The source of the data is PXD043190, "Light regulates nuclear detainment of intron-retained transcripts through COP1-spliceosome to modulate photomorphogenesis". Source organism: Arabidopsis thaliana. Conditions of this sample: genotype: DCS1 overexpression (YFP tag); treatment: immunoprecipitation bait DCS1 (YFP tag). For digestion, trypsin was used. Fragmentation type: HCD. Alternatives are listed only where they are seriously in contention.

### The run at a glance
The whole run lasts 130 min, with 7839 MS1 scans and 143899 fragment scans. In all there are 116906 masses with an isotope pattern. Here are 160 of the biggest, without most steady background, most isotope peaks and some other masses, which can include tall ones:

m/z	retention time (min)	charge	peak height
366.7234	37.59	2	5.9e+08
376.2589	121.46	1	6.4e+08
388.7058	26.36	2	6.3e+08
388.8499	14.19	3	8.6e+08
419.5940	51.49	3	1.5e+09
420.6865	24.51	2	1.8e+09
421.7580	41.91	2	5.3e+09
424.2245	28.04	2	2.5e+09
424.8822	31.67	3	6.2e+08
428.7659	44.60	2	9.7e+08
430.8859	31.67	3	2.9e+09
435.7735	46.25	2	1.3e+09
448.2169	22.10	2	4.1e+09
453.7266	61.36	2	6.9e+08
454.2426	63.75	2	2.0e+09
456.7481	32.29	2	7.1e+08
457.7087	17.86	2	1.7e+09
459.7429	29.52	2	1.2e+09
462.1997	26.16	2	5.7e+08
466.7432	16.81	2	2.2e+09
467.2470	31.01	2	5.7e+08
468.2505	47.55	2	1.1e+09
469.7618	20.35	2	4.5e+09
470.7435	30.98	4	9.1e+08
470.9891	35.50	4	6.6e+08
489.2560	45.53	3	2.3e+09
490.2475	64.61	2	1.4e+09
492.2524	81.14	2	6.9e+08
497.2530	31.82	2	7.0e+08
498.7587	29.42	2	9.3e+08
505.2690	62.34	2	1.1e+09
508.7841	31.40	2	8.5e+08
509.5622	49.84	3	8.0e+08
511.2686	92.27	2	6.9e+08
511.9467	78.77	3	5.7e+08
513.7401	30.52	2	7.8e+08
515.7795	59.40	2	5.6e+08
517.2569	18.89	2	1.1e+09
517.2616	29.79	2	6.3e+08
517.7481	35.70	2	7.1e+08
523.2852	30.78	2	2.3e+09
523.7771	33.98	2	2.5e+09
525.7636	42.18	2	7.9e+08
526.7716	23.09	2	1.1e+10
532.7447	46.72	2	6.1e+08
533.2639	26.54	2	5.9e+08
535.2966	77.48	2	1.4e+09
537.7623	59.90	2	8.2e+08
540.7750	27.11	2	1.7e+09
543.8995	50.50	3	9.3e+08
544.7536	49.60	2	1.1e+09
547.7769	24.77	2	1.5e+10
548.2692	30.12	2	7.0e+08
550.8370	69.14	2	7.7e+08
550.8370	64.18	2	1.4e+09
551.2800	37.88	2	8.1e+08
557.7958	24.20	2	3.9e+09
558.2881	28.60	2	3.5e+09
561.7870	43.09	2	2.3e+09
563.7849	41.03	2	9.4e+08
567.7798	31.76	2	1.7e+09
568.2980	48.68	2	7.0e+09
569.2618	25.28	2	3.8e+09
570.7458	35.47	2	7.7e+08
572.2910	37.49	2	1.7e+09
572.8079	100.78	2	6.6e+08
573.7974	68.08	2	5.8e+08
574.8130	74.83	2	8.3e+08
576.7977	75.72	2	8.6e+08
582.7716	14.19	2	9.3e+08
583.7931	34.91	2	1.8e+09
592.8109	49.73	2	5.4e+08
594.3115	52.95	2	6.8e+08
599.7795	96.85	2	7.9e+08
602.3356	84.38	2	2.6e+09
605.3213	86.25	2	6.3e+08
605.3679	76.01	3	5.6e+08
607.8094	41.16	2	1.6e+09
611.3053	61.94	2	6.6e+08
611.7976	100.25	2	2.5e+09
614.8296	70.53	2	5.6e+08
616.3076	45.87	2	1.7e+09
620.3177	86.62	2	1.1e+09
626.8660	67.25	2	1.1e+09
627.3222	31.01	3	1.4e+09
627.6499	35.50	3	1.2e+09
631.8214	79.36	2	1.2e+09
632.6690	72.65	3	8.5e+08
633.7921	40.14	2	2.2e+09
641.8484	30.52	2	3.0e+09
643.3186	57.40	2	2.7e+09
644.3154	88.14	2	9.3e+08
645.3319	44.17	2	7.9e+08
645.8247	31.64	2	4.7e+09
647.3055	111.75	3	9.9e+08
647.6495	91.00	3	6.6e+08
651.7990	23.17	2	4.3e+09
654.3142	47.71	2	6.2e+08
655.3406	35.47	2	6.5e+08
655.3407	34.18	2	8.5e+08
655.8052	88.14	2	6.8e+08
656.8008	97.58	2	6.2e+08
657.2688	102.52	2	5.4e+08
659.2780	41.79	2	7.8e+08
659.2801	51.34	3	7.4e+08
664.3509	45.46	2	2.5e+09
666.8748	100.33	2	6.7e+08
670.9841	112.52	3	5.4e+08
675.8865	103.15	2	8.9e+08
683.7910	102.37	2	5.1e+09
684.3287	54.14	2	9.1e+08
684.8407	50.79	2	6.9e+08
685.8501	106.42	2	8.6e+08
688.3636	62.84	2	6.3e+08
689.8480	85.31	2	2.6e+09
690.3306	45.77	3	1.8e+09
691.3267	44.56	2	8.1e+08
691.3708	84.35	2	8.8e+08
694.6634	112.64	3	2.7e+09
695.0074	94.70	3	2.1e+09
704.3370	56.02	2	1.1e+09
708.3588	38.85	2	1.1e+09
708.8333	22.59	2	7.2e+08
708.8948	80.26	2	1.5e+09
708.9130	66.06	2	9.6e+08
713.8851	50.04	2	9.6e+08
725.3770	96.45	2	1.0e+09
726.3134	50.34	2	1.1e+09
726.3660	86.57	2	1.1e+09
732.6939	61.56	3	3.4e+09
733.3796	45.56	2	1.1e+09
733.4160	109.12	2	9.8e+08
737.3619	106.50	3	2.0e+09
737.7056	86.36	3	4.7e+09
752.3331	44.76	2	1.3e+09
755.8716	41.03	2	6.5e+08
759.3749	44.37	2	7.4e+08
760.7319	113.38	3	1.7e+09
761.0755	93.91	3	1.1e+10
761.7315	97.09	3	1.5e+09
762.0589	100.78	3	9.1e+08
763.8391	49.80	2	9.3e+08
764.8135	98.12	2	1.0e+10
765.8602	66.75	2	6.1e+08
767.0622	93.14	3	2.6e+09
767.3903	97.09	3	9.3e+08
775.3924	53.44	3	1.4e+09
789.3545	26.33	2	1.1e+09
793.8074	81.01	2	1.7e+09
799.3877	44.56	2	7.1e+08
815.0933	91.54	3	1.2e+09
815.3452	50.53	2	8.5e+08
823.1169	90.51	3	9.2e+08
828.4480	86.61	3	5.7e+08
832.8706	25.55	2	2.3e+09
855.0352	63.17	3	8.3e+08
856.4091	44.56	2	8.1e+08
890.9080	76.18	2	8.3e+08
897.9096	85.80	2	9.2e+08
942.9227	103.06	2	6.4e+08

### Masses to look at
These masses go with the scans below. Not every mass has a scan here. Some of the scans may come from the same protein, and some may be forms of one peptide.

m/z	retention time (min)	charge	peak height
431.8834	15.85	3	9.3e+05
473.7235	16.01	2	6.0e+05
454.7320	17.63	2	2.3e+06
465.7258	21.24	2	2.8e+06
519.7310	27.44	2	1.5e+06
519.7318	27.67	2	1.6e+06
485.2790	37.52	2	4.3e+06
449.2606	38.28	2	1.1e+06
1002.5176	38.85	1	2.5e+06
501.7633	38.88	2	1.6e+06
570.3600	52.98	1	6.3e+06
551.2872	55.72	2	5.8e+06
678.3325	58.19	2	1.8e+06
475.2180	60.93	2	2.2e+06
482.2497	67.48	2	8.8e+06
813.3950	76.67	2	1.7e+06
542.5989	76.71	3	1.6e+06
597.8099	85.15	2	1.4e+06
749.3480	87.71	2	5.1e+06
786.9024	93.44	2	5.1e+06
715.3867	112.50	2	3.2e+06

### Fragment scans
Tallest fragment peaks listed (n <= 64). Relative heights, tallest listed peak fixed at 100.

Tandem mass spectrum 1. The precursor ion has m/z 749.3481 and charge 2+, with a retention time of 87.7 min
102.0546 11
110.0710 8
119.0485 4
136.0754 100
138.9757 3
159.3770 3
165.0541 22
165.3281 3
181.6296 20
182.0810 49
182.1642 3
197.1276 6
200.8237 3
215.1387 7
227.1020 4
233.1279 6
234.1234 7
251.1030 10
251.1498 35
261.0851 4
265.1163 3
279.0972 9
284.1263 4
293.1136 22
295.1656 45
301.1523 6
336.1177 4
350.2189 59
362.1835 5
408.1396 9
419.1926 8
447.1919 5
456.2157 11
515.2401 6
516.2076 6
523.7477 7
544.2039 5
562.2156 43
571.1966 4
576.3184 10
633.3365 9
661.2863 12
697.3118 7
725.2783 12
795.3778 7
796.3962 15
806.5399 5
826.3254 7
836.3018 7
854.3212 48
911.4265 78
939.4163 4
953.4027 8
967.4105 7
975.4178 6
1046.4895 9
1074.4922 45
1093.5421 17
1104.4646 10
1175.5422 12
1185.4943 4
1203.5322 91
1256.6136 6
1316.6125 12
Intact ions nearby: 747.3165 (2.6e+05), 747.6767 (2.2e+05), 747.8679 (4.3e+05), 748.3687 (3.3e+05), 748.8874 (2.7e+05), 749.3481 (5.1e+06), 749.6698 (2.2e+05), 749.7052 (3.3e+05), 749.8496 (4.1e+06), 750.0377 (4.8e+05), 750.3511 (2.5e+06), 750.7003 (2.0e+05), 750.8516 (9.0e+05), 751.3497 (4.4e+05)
Peak assignments:
y1 182.0810
y2 295.1656
b2 251.1498
b3 350.2189
b5 576.3184
b6 633.3365
b7 796.3962
b8 911.4265
b8^2 456.2157
b9 1074.4922
b10 1203.5322
b11 1316.6125
a9 1046.4895
a10 1175.5422
VP internal 197.1276
PE internal 227.1020
YD-CO internal 251.1030
YE-CO internal 265.1163
YD internal 279.0972
PEG internal 284.1263
YE internal 293.1136
GYD internal 336.1177
DYE internal 408.1396
PEGYD internal 562.2156
PEGYDY internal 725.2783
immonium E 102.0546
immonium H 110.0710
immonium Y 136.0754
Putative IDs:
1. IHVPEGYDYELY: 99%
From: UDP-arabinopyranose mutase 2 (RGP2, Q9LFW1)

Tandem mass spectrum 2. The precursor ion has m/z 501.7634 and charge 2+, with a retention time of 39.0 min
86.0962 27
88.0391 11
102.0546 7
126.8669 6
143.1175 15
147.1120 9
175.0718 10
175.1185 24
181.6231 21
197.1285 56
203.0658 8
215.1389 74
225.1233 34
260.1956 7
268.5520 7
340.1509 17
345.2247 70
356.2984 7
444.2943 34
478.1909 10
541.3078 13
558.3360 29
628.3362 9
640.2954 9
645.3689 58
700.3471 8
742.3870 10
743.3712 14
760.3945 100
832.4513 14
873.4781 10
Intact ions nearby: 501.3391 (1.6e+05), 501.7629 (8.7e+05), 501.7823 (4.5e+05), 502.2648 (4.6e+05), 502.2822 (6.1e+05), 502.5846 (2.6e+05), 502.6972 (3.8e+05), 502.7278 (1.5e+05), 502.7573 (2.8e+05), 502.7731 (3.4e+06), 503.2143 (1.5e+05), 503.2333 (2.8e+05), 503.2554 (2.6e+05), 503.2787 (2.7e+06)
Peak assignments:
y1 175.1185
y3 345.2247
y4 444.2943
y5 558.3360
y6 645.3689
y7 760.3945
y8 873.4781
y5-NH3 541.3078
y6-NH3 628.3362
y7-H2O 742.3870
y7-NH3 743.3712
b2-H2O 225.1233
b3-H2O 340.1509
b6-H2O 640.2954
a1 102.0546
a2 215.1389
DS-CO internal 175.0718
DS internal 203.0658
immonium L/I 86.0962
immonium D 88.0391
Putative IDs:
1. ELDSNVGLR: 99%
From: Uncharacterized protein (C24_LOCUS12690, A0A5S9XDM1)

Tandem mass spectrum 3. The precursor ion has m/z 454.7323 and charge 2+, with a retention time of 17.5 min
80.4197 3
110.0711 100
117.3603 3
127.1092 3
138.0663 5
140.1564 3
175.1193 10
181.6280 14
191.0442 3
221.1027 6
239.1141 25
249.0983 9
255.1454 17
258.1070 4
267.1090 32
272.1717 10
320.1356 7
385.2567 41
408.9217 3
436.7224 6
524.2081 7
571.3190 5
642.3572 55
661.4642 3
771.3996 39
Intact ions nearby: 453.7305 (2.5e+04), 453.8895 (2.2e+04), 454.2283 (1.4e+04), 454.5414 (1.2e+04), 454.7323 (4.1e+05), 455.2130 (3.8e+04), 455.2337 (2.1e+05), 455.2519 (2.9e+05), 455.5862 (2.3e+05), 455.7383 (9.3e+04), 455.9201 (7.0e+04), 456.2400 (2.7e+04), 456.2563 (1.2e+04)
Peak assignments:
y1 175.1193
y2 272.1717
y3 385.2567
y5 571.3190
y6 642.3572
y7 771.3996
b2 267.1090
b5 524.2081
y2-NH3 255.1454
b2-H2O 249.0983
b3-H2O 320.1356
a2 239.1141
AAD internal 258.1070
immonium H 110.0711
Putative IDs:
1. HEAADLPR: 99%
From: ATP sulfurylase 1, chloroplastic (APS1, Q9LIK9) (or a close relative)

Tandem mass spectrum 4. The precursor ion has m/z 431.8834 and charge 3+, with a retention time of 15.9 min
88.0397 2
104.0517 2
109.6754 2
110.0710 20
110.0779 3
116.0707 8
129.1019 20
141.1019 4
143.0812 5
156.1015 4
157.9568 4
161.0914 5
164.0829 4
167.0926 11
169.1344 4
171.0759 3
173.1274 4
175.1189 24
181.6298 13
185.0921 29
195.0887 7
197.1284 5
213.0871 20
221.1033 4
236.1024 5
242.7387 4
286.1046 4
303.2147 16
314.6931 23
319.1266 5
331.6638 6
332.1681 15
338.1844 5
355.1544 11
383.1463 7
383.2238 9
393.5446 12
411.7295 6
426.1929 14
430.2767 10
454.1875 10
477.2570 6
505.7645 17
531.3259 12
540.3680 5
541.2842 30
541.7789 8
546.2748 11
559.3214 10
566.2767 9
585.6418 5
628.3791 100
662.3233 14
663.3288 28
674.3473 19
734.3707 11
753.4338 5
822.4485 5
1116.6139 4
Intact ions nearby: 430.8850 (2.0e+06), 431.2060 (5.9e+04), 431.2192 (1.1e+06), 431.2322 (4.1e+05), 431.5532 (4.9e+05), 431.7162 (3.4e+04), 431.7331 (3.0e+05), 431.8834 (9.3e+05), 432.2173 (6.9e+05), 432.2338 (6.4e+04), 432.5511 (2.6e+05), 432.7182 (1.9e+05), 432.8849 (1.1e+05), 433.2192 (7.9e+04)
Peak assignments:
y1 175.1189
y2 303.2147
y4 531.3259
y5 628.3791
y5^2 314.6931
y6^2 383.2238
y7^2 411.7295
y8^2 477.2570
y9^2 505.7645
y10^2 541.2842
y11^3 393.5446
b2 213.0871
a1 88.0397
a2 185.0921
GH-CO internal 167.0926
PV-CO internal 169.1344
GH internal 195.0887
PV internal 197.1284
immonium M 104.0517
immonium H 110.0710
Putative IDs:
1. DPAGMGHPVEKR: 99%
From: ATP sulfurylase 1, chloroplastic (APS1, Q9LIK9) (or a close relative)

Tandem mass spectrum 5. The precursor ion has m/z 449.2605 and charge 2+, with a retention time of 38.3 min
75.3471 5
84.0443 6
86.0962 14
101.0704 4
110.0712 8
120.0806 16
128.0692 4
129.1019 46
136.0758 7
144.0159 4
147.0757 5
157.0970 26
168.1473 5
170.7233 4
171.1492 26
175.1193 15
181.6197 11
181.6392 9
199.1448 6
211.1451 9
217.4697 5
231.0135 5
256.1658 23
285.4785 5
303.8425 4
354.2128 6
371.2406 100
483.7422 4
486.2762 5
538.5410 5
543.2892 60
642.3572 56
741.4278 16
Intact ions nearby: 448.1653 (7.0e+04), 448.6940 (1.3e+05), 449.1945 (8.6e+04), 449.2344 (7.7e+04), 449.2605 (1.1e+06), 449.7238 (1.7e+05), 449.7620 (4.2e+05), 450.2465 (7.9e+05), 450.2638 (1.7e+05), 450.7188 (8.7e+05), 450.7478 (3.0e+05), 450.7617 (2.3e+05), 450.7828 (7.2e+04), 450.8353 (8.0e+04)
Peak assignments:
y1 175.1193
y3 371.2406
y5 543.2892
y6 642.3572
y7 741.4278
b2 157.0970
b3 256.1658
y3-NH3 354.2128
a2 129.1019
VV-CO internal 171.1492
VV internal 199.1448
Putative IDs:
1. GVVVGDPVR: 99%
From: Uncharacterized protein (C24_LOCUS12690, A0A5S9XDM1)

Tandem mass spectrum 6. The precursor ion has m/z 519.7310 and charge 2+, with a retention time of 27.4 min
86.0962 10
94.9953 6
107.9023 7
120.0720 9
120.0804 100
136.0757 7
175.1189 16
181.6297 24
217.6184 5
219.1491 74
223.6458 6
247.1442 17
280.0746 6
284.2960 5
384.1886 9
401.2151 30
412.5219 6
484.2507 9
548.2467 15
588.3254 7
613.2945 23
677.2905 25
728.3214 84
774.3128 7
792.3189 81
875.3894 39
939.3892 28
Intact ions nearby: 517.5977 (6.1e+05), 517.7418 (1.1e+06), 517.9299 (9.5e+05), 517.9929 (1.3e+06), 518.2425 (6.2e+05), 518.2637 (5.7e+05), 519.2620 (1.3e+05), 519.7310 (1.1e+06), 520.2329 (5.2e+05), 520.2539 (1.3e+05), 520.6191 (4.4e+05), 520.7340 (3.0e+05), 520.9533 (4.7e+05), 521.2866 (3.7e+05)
Peak assignments:
y1 175.1189
y3 401.2151
y4 548.2467
y5 677.2905
y6 792.3189
y7 939.3892
b2 247.1442
y3-NH3 384.1886
y4-CH4SO 484.2507
y5-CH4SO 613.2945
y6-CH4SO 728.3214
y6-H2O 774.3128
y7-CH4SO 875.3894
a2 219.1491
immonium F 120.0804
Putative IDs:
1. VFDEM(+15.99)PER: 99%
From: Small ribosomal subunit protein mS79 (rPPR3b) (At3g13160, Q9LK57) (or a close relative)

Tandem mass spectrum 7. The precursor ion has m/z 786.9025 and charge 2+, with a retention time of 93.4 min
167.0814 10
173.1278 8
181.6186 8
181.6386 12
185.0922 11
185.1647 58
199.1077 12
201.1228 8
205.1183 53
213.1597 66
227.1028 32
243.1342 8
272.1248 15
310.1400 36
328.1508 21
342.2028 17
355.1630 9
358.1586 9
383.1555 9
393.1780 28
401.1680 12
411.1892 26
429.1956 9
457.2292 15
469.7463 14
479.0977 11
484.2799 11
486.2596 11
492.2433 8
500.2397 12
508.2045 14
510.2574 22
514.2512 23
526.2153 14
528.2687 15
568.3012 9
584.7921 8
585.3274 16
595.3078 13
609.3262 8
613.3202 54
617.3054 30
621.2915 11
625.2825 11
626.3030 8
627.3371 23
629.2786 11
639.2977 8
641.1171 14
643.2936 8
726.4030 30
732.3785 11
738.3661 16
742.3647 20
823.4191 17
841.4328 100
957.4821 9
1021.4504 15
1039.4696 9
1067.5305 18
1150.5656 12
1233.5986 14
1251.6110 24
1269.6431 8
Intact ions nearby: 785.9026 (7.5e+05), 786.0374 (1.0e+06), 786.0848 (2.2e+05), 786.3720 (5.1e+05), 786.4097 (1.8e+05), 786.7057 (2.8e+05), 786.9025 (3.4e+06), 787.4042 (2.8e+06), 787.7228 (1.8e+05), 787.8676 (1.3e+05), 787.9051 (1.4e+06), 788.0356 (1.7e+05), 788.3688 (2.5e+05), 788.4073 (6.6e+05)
Peak assignments:
y2 205.1183
y7 732.3785
b2 213.1597
b3 342.2028
b4 457.2292
b5 514.2512
b6 613.3202
b7 726.4030
b8 841.4328
b10 1067.5305
b6-H2O 595.3078
b8-H2O 823.4191
b11-H2O 1150.5656
b12-H2O 1251.6110
a2 185.1647
a5 486.2596
a6 585.3274
TV-CO internal 173.1278
PE-CO internal 199.1077
TV internal 201.1228
PE internal 227.1028
LE internal 243.1342
DGV internal 272.1248
PET-H2O internal 310.1400
PET internal 328.1508
LED internal 358.1586
EDGV internal 401.1680
PETT internal 429.1956
PETTV internal 528.2687
PETTVV internal 627.3371
Putative IDs:
1. VLEDGVLDPETTVVS: 99%
From: ATP sulfurylase 1, chloroplastic (APS1, Q9LIK9) (or a close relative)

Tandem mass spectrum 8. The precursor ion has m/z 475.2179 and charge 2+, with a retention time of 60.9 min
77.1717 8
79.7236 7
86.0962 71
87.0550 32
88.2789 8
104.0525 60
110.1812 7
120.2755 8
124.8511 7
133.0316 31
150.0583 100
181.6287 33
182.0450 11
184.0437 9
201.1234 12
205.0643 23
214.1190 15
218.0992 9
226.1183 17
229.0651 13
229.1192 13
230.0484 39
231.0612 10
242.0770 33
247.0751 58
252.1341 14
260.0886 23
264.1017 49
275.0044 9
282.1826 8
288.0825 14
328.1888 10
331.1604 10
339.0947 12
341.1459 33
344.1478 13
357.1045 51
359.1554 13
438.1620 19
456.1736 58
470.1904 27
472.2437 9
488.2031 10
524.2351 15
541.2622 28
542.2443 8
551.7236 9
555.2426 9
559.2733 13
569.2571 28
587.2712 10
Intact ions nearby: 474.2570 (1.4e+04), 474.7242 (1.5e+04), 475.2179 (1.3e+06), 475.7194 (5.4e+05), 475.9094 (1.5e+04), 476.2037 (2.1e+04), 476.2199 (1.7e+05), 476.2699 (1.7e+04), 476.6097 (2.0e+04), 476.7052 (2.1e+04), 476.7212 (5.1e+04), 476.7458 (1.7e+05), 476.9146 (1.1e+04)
Peak assignments:
y1 150.0583
y2 264.1017
b2 229.1192
b3 344.1478
b5 488.2031
b6 587.2712
y2-NH3 247.0751
b5-H2O 470.1904
b6-H2O 569.2571
a2 201.1234
a6 559.2733
DGS-H2O internal 242.0770
DGS internal 260.0886
DDG internal 288.0825
DGSV internal 359.1554
immonium L/I 86.0962
immonium N 87.0550
immonium M 104.0525
Putative IDs:
1. LDDGSVVNM: 99%
From: ATP sulfurylase 1, chloroplastic (APS1, Q9LIK9) (or a close relative)

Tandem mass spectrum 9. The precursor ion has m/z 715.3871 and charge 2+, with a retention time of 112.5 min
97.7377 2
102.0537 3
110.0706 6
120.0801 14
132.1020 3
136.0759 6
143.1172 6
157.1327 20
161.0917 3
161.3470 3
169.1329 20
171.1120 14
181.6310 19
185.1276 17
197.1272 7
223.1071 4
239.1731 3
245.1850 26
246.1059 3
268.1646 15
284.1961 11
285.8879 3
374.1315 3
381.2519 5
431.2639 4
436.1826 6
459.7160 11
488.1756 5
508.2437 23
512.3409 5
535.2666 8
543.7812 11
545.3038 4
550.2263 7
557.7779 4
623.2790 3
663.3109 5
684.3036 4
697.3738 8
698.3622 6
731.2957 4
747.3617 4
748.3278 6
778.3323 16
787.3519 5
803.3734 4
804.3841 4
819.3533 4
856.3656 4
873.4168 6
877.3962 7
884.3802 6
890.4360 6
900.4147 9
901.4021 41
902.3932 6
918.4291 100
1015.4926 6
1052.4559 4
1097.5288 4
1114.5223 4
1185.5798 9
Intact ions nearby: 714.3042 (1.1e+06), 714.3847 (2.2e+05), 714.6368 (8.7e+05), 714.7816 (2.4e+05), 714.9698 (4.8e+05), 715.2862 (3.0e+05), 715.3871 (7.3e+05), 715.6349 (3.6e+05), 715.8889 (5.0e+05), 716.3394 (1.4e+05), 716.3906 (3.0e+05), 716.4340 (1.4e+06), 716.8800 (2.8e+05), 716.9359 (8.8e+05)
Peak assignments:
y1 132.1020
y2 245.1850
y5 512.3409
b2 171.1120
b3 284.1961
b4 431.2639
b5 545.3038
b7 747.3617
b8 804.3841
b9 918.4291
b10 1015.4926
b12 1185.5798
b8-NH3 787.3519
b9-H2O 900.4147
b9-NH3 901.4021
b11-NH3 1097.5288
a2 143.1172
a9 890.4360
AL-CO internal 157.1327
PV-CO internal 169.1329
AL internal 185.1276
PV internal 197.1272
PVA internal 268.1646
NSDG internal 374.1315
immonium F 120.0801
Putative IDs:
1. VALFNSDGNPVAIL: 99%
From: ATP sulfurylase 1, chloroplastic (APS1, Q9LIK9)

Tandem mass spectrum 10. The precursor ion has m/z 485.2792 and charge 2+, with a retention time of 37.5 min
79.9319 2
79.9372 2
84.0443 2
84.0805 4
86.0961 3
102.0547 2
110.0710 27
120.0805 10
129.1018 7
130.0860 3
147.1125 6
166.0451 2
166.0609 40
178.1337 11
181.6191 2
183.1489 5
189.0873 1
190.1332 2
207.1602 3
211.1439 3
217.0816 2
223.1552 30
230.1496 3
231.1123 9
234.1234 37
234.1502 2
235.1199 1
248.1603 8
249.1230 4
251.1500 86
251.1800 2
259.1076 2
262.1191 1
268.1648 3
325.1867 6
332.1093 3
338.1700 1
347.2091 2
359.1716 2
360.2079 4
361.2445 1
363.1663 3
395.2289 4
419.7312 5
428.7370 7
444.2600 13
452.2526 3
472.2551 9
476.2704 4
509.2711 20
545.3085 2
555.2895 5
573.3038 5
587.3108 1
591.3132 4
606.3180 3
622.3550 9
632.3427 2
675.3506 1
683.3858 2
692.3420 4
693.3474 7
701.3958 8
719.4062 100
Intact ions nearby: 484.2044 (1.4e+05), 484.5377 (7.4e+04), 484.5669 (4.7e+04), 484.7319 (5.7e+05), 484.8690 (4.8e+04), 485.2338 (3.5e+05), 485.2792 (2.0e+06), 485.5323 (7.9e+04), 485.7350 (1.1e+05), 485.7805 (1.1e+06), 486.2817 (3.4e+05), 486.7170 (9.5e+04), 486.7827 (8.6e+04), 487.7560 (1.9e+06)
Peak assignments:
y1 147.1125
y2 248.1603
y3 395.2289
y4 452.2526
y5 509.2711
y6 622.3550
y7 719.4062
y7^2 360.2079
y8^2 428.7370
b2 251.1500
y1-H2O 129.1018
y1-NH3 130.0860
y2-H2O 230.1496
y7-H2O 701.3958
y8-H2O^2 419.7312
a2 223.1552
prec-H2O^2 476.2704
PL-CO internal 183.1489
PL internal 211.1439
FT-H2O internal 231.1123
HP internal 235.1199
FT internal 249.1230
GGF internal 262.1191
PLG internal 268.1648
PLGG internal 325.1867
GGFT internal 363.1663
PLGGF internal 472.2551
PLGGFT internal 573.3038
immonium K-NH3 84.0805
immonium L/I 86.0961
immonium H 110.0710
immonium F 120.0805
Putative IDs:
1. LHPLGGFTK: 99%
From: ATP sulfurylase 1, chloroplastic (APS1, Q9LIK9) (or a close relative)

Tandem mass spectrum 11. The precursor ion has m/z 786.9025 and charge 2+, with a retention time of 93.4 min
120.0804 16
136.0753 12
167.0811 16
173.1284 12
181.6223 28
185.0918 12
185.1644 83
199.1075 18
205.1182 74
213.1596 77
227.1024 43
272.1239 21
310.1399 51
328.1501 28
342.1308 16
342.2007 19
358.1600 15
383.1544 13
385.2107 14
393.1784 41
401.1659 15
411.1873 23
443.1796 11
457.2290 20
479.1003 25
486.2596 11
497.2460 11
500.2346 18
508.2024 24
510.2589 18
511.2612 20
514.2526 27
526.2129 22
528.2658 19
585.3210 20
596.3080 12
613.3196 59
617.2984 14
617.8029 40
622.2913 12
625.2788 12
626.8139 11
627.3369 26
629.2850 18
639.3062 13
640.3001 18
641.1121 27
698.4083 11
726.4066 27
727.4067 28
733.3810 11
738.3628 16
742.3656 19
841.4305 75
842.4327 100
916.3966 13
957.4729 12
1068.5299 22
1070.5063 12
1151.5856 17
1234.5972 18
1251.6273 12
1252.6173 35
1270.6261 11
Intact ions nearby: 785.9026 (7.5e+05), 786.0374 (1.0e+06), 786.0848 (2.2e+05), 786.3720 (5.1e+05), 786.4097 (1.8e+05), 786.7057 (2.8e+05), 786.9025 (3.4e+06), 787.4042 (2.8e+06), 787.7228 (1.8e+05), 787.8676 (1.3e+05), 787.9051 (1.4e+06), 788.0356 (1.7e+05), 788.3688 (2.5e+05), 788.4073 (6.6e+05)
The same precursor as scan 7 and at about the same time. Recurring here: scan 7's b2, b3, b4, b5, b6, b7, b8 and y2.
Peak assignments:
y2 205.1182
b2 213.1596
b3 342.2007
b4 457.2290
b5 514.2526
b6 613.3196
b7 726.4066
b8 841.4305
a2 185.1644
a5 486.2596
a6 585.3210
a7 698.4083
DGV internal 272.1239
PET-H2O internal 310.1399
PET internal 328.1501
DPE internal 342.1308
LED internal 358.1600
DGVL internal 385.2107
EDGV internal 401.1659
DPET internal 443.1796
PETTV internal 528.2658
PETTVV internal 627.3369
Putative IDs:
1. VLEDGVLDPETTVVS: 99%
From: ATP sulfurylase 1, chloroplastic (APS1, Q9LIK9) (or a close relative)

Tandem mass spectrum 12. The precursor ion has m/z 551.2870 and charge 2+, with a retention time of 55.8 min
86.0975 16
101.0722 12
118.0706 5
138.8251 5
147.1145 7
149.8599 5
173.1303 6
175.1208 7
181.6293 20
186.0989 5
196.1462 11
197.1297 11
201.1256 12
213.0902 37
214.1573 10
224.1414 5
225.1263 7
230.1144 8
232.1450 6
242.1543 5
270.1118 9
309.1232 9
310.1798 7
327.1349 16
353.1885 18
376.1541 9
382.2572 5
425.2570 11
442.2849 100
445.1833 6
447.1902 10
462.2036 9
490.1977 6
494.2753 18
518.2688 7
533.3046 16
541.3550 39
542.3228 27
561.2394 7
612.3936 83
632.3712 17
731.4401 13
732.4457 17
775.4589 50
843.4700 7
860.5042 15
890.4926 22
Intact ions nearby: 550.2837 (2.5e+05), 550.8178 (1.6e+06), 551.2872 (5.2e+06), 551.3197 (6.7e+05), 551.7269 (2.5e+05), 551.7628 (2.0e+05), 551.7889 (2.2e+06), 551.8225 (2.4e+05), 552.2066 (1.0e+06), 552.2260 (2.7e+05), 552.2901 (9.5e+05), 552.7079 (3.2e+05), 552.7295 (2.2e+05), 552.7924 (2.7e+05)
Peak assignments:
y1 175.1208
y2 232.1450
y4 442.2849
y5 541.3550
y6 612.3936
y7 775.4589
y8 890.4926
y9^2 494.2753
b4 327.1349
b5 490.1977
b6 561.2394
y4-NH3 425.2570
b4-H2O 309.1232
a5 462.2036
VP internal 197.1297
PD internal 213.0902
GPD internal 270.1118
PDY internal 376.1541
immonium L/I 86.0975
Putative IDs:
1. GGPDYAVPLGR: 99%
From: Peroxidase 12 (PER12, Q96520)

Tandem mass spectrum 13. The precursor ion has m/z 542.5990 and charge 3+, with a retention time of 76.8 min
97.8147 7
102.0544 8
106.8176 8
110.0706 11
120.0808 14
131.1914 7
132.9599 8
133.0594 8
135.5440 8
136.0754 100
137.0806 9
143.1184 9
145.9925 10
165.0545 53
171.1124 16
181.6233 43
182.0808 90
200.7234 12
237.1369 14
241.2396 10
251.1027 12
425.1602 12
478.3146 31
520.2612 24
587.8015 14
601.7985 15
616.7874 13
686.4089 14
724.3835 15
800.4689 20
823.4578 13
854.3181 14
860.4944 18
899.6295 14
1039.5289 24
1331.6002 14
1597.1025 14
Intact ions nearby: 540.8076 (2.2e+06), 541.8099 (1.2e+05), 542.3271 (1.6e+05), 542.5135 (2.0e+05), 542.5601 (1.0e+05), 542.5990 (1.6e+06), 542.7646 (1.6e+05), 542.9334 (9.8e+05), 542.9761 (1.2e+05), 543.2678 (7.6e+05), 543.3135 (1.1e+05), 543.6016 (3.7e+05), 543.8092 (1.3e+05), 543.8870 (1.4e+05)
Relative to scan 1, the neutral mass is about 128.09 Da heavier. The peaks in common include scan 1's y1. Shifted by that mass, divided by the ion's charge: that scan's b3 to 478.3146 (b4 here), b8 to 1039.5289 (b9 here), b8^2 to 520.2612 (b9^2 here), b10 to 1331.6002 (b11 here).
Peak assignments:
y1 182.0808
b4 478.3146
b9 1039.5289
b9^2 520.2612
b10^2 601.7985
b11 1331.6002
b6-H2O 686.4089
HV internal 237.1369
immonium E 102.0544
immonium H 110.0706
immonium Y 136.0754
immonium Y 13C 137.0806
Putative IDs:
1. KIHVPEGYDYELY: 85%
2. something unlisted: 15%
From: UDP-arabinopyranose mutase 2 (RGP2, Q9LFW1)

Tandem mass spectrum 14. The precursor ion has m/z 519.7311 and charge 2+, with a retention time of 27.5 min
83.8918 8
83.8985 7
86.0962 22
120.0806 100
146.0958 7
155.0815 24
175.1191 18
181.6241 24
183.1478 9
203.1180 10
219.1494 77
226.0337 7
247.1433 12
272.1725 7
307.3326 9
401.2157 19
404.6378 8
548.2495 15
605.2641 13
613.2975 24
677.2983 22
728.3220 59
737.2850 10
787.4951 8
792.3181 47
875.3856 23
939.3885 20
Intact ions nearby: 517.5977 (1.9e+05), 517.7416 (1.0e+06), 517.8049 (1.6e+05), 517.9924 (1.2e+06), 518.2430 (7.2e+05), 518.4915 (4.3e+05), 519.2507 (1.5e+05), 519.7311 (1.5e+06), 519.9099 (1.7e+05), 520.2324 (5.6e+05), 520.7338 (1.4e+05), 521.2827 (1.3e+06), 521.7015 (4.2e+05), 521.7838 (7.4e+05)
The same precursor as scan 6 and at about the same time. Shared peaks include that scan's b2, y1, y3, y4, y5, y6 and y7.
Peak assignments:
y1 175.1191
y3 401.2157
y4 548.2495
y5 677.2983
y6 792.3181
y7 939.3885
b2 247.1433
y5-CH4SO 613.2975
y6-CH4SO 728.3220
y7-CH4SO 875.3856
a2 219.1494
immonium F 120.0806
Putative IDs:
1. VFDEM(+15.99)PER: 99%
From: Small ribosomal subunit protein mS79 (rPPR3b) (At3g13160, Q9LK57) (or a close relative)

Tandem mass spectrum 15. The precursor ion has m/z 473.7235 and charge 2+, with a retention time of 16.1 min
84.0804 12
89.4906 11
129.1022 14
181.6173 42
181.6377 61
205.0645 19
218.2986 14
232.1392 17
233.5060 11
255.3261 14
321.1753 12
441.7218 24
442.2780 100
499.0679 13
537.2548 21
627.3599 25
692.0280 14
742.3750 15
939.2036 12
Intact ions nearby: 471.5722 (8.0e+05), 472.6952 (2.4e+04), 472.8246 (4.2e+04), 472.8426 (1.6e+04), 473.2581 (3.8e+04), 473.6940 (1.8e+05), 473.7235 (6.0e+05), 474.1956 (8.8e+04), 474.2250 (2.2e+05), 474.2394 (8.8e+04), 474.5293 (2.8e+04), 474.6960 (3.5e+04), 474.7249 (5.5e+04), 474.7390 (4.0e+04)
Peak assignments:
y2 232.1392
y4 442.2780
y6 627.3599
y7 742.3750
b2 205.0645
Putative IDs:
1. M(+15.99)GDGQPIGR: 99%
From: UDP-arabinopyranose mutase 2 (RGP2, Q9LFW1) (or a close relative)

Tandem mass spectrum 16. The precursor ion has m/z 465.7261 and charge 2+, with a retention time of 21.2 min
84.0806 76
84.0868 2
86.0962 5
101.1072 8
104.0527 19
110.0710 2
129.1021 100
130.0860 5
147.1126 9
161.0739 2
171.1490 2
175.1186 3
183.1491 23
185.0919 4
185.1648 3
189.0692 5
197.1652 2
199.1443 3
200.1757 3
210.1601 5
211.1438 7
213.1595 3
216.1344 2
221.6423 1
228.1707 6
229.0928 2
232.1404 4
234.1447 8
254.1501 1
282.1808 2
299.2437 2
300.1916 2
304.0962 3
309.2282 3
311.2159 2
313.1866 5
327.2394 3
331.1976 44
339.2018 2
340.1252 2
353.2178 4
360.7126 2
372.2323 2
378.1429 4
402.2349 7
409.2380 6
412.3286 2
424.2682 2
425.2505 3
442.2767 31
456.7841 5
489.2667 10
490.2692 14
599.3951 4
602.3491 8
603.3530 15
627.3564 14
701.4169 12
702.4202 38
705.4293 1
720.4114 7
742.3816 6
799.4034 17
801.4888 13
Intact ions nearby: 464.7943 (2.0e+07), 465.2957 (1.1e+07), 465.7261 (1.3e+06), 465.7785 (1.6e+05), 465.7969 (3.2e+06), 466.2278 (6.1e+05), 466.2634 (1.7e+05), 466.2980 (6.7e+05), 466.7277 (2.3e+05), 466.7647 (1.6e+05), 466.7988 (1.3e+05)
Relative to scan 15, this peptide measures about 15.99 Da lighter. Recurring here: that scan's y2, y4, y6 and y7. Moved by the same mass: scan 15's b2 to 189.0692.
Peak assignments:
y1 175.1186
y2 232.1404
y4 442.2767
y4^2 221.6423
y6 627.3564
y7 742.3816
y8 799.4034
b2 189.0692
b3 304.0962
y4-H2O 424.2682
y4-NH3 425.2505
a2 161.0739
immonium L/I 86.0962
immonium M 104.0527
Putative IDs:
1. MGDGQPIGR: 99%
From: UDP-arabinopyranose mutase 2 (RGP2, Q9LFW1) (or a close relative)

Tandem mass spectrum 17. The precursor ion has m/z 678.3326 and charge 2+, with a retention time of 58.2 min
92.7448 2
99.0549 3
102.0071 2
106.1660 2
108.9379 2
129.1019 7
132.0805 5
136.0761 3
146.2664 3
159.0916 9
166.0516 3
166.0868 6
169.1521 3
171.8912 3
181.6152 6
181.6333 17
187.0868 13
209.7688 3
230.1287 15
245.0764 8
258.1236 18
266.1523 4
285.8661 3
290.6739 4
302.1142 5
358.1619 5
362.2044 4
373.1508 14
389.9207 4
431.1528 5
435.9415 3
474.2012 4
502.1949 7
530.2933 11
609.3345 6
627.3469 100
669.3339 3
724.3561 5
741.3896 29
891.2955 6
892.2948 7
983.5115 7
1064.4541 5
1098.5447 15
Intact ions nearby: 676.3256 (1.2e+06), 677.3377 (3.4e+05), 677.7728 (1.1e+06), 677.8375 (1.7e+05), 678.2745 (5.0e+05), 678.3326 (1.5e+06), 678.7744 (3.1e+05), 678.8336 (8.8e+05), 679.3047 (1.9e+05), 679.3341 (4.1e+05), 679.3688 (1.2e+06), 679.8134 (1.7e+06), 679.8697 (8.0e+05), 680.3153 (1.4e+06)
Peak assignments:
y4 362.2044
y6 530.2933
y7 627.3469
y8 741.3896
y10 983.5115
y11 1098.5447
b2 258.1236
b3 373.1508
b4 502.1949
y1-H2O 129.1019
y7-H2O 609.3345
y8-NH3 724.3561
a2 230.1287
a4 474.2012
prec-H2O^2 669.3339
DE internal 245.0764
PPA internal 266.1523
WD internal 302.1142
DEL internal 358.1619
immonium W 159.0916
Putative IDs:
1. AWDELNPPAASGK: 99%
From: UDP-arabinopyranose mutase 2 (RGP2, Q9LFW1)

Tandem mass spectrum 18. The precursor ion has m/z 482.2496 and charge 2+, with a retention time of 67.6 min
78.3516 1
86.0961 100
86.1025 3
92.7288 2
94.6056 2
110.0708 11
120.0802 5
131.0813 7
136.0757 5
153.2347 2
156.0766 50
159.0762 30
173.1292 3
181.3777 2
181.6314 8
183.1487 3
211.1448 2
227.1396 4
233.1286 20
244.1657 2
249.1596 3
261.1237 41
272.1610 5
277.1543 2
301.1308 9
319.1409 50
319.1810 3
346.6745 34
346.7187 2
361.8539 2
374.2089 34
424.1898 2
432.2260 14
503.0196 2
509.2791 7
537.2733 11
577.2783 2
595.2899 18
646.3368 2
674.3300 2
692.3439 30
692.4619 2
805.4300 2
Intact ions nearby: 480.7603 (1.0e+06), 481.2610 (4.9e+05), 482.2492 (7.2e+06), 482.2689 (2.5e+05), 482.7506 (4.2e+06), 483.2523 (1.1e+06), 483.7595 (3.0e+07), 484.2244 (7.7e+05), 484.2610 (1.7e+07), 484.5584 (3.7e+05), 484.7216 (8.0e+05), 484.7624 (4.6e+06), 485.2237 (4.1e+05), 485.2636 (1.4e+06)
Peak assignments:
y1 156.0766
y2 319.1409
y3 432.2260
y4 595.2899
y5 692.3439
y5^2 346.6745
y6 805.4300
b2 159.0762
b3 272.1610
y2-H2O 301.1308
y4-H2O 577.2783
a2 131.0813
a3 244.1657
LP-CO internal 183.1487
LP internal 211.1448
PY-CO internal 233.1286
YI-CO internal 249.1596
PY internal 261.1237
YI internal 277.1543
LPY internal 374.2089
PYIY internal 537.2733
immonium L/I 86.0961
immonium H 110.0708
immonium Y 136.0757
Putative IDs:
1. TGLPYIYH: 99%
From: UDP-arabinopyranose mutase 2 (RGP2, Q9LFW1) (or a close relative)

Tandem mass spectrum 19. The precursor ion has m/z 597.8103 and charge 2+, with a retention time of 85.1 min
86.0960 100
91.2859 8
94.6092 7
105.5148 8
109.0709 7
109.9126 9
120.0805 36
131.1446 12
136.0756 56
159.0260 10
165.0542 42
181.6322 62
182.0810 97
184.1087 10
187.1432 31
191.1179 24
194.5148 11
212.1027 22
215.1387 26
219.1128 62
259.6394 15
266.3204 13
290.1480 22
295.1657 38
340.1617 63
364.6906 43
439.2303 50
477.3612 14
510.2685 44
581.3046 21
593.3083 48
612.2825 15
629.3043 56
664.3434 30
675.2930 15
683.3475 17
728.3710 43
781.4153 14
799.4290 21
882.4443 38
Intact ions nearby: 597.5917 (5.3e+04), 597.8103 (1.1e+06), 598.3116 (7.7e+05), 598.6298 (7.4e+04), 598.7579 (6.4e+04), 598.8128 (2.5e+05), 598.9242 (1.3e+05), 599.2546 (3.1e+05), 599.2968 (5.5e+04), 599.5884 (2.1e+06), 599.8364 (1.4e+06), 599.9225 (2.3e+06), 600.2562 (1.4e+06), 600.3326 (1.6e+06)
Peak assignments:
y1 182.0810
y2 295.1657
b2 219.1128
b3 290.1480
b6 629.3043
b7 728.3710
b6-NH3 612.2825
b9-H2O 882.4443
a2 191.1179
PN-CO internal 184.1087
TI-CO internal 187.1432
PN internal 212.1027
TI internal 215.1387
PNQ internal 340.1617
PNQV internal 439.2303
PNQVA internal 510.2685
immonium L/I 86.0960
immonium F 120.0805
immonium Y 136.0756
Putative IDs:
1. FAAPNQVATIY: 99%
From: Photosynthetic NDH subunit of lumenal location 1, chloroplastic (PNSL1, O80634)

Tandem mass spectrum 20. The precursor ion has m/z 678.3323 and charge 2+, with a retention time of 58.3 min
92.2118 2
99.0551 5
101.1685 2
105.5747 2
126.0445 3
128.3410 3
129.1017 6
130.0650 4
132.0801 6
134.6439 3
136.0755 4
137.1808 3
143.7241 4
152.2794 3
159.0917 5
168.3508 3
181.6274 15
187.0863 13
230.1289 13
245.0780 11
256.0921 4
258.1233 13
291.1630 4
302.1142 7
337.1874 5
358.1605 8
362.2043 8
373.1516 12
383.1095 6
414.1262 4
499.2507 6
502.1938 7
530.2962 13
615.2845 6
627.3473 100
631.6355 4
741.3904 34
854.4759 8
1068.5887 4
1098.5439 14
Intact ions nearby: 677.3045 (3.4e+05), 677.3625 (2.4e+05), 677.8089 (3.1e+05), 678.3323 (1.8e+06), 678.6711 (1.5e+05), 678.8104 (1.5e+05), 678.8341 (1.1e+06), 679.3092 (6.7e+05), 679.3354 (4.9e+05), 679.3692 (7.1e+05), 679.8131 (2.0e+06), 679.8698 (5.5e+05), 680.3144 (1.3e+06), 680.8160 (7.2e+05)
The same precursor as scan 17 and at about the same time. Recurring here: that scan's b2, b3, b4, y4, y6, y7, y8 and y11.
Peak assignments:
y4 362.2043
y6 530.2962
y7 627.3473
y8 741.3904
y9 854.4759
y11 1098.5439
b2 258.1233
b3 373.1516
b4 502.1938
b5 615.2845
y1-H2O 129.1017
a2 230.1289
DE internal 245.0780
WD internal 302.1142
PPAA internal 337.1874
DEL internal 358.1605
immonium W 159.0917
Putative IDs:
1. AWDELNPPAASGK: 99%
From: UDP-arabinopyranose mutase 2 (RGP2, Q9LFW1)

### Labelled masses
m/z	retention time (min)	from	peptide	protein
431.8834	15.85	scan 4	DPAGMGHPVEKR	APS1 (or a close relative)
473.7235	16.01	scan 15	M(+15.99)GDGQPIGR	RGP2 (or a close relative)
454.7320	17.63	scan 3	HEAADLPR	APS1 (or a close relative)
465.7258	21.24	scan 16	MGDGQPIGR	RGP2 (or a close relative)
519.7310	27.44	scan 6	VFDEM(+15.99)PER	At3g13160 (or a close relative)
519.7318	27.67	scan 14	VFDEM(+15.99)PER	At3g13160 (or a close relative)
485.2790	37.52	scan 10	LHPLGGFTK	APS1 (or a close relative)
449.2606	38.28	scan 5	GVVVGDPVR	Uncharacterized protein (A0A5S9XDM1)
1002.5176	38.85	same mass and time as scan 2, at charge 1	ELDSNVGLR	Uncharacterized protein (A0A5S9XDM1)
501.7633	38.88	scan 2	ELDSNVGLR	Uncharacterized protein (A0A5S9XDM1)
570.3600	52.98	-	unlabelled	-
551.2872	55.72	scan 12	GGPDYAVPLGR	PER12
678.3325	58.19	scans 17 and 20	AWDELNPPAASGK	RGP2
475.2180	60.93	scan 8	LDDGSVVNM	APS1 (or a close relative)
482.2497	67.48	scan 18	TGLPYIYH	RGP2 (or a close relative)
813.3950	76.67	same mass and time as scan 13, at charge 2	KIHVPEGYDYELY	RGP2
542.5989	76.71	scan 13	KIHVPEGYDYELY	RGP2
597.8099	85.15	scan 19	FAAPNQVATIY	PNSL1
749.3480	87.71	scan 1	IHVPEGYDYELY	RGP2
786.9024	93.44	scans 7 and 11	VLEDGVLDPETTVVS	APS1 (or a close relative)
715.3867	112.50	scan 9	VALFNSDGNPVAIL	APS1

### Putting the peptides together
- Scans 1, 13, 15, 16, 17, 18 and 20: 5 peptides of UDP-arabinopyranose mutase 2 (RGP2, Q9LFW1). These scans cover residues 58-70, 235-243, 266-273 and 347-359 of its 360 residues. 2 of the peptides could also come from a close relative.
- Scans 2 and 5: 2 peptides of Uncharacterized protein (C24_LOCUS12690, A0A5S9XDM1). These scans cover residues 176-184 and 222-230 of its 619 residues.
- Scans 3, 4, 7, 8, 9, 10 and 11: 6 peptides of ATP sulfurylase 1, chloroplastic (APS1, Q9LIK9). These scans cover residues 73-80, 122-130, 152-165, 279-287, 303-317 and 351-362 of its 463 residues. 5 of the peptides could also come from a close relative.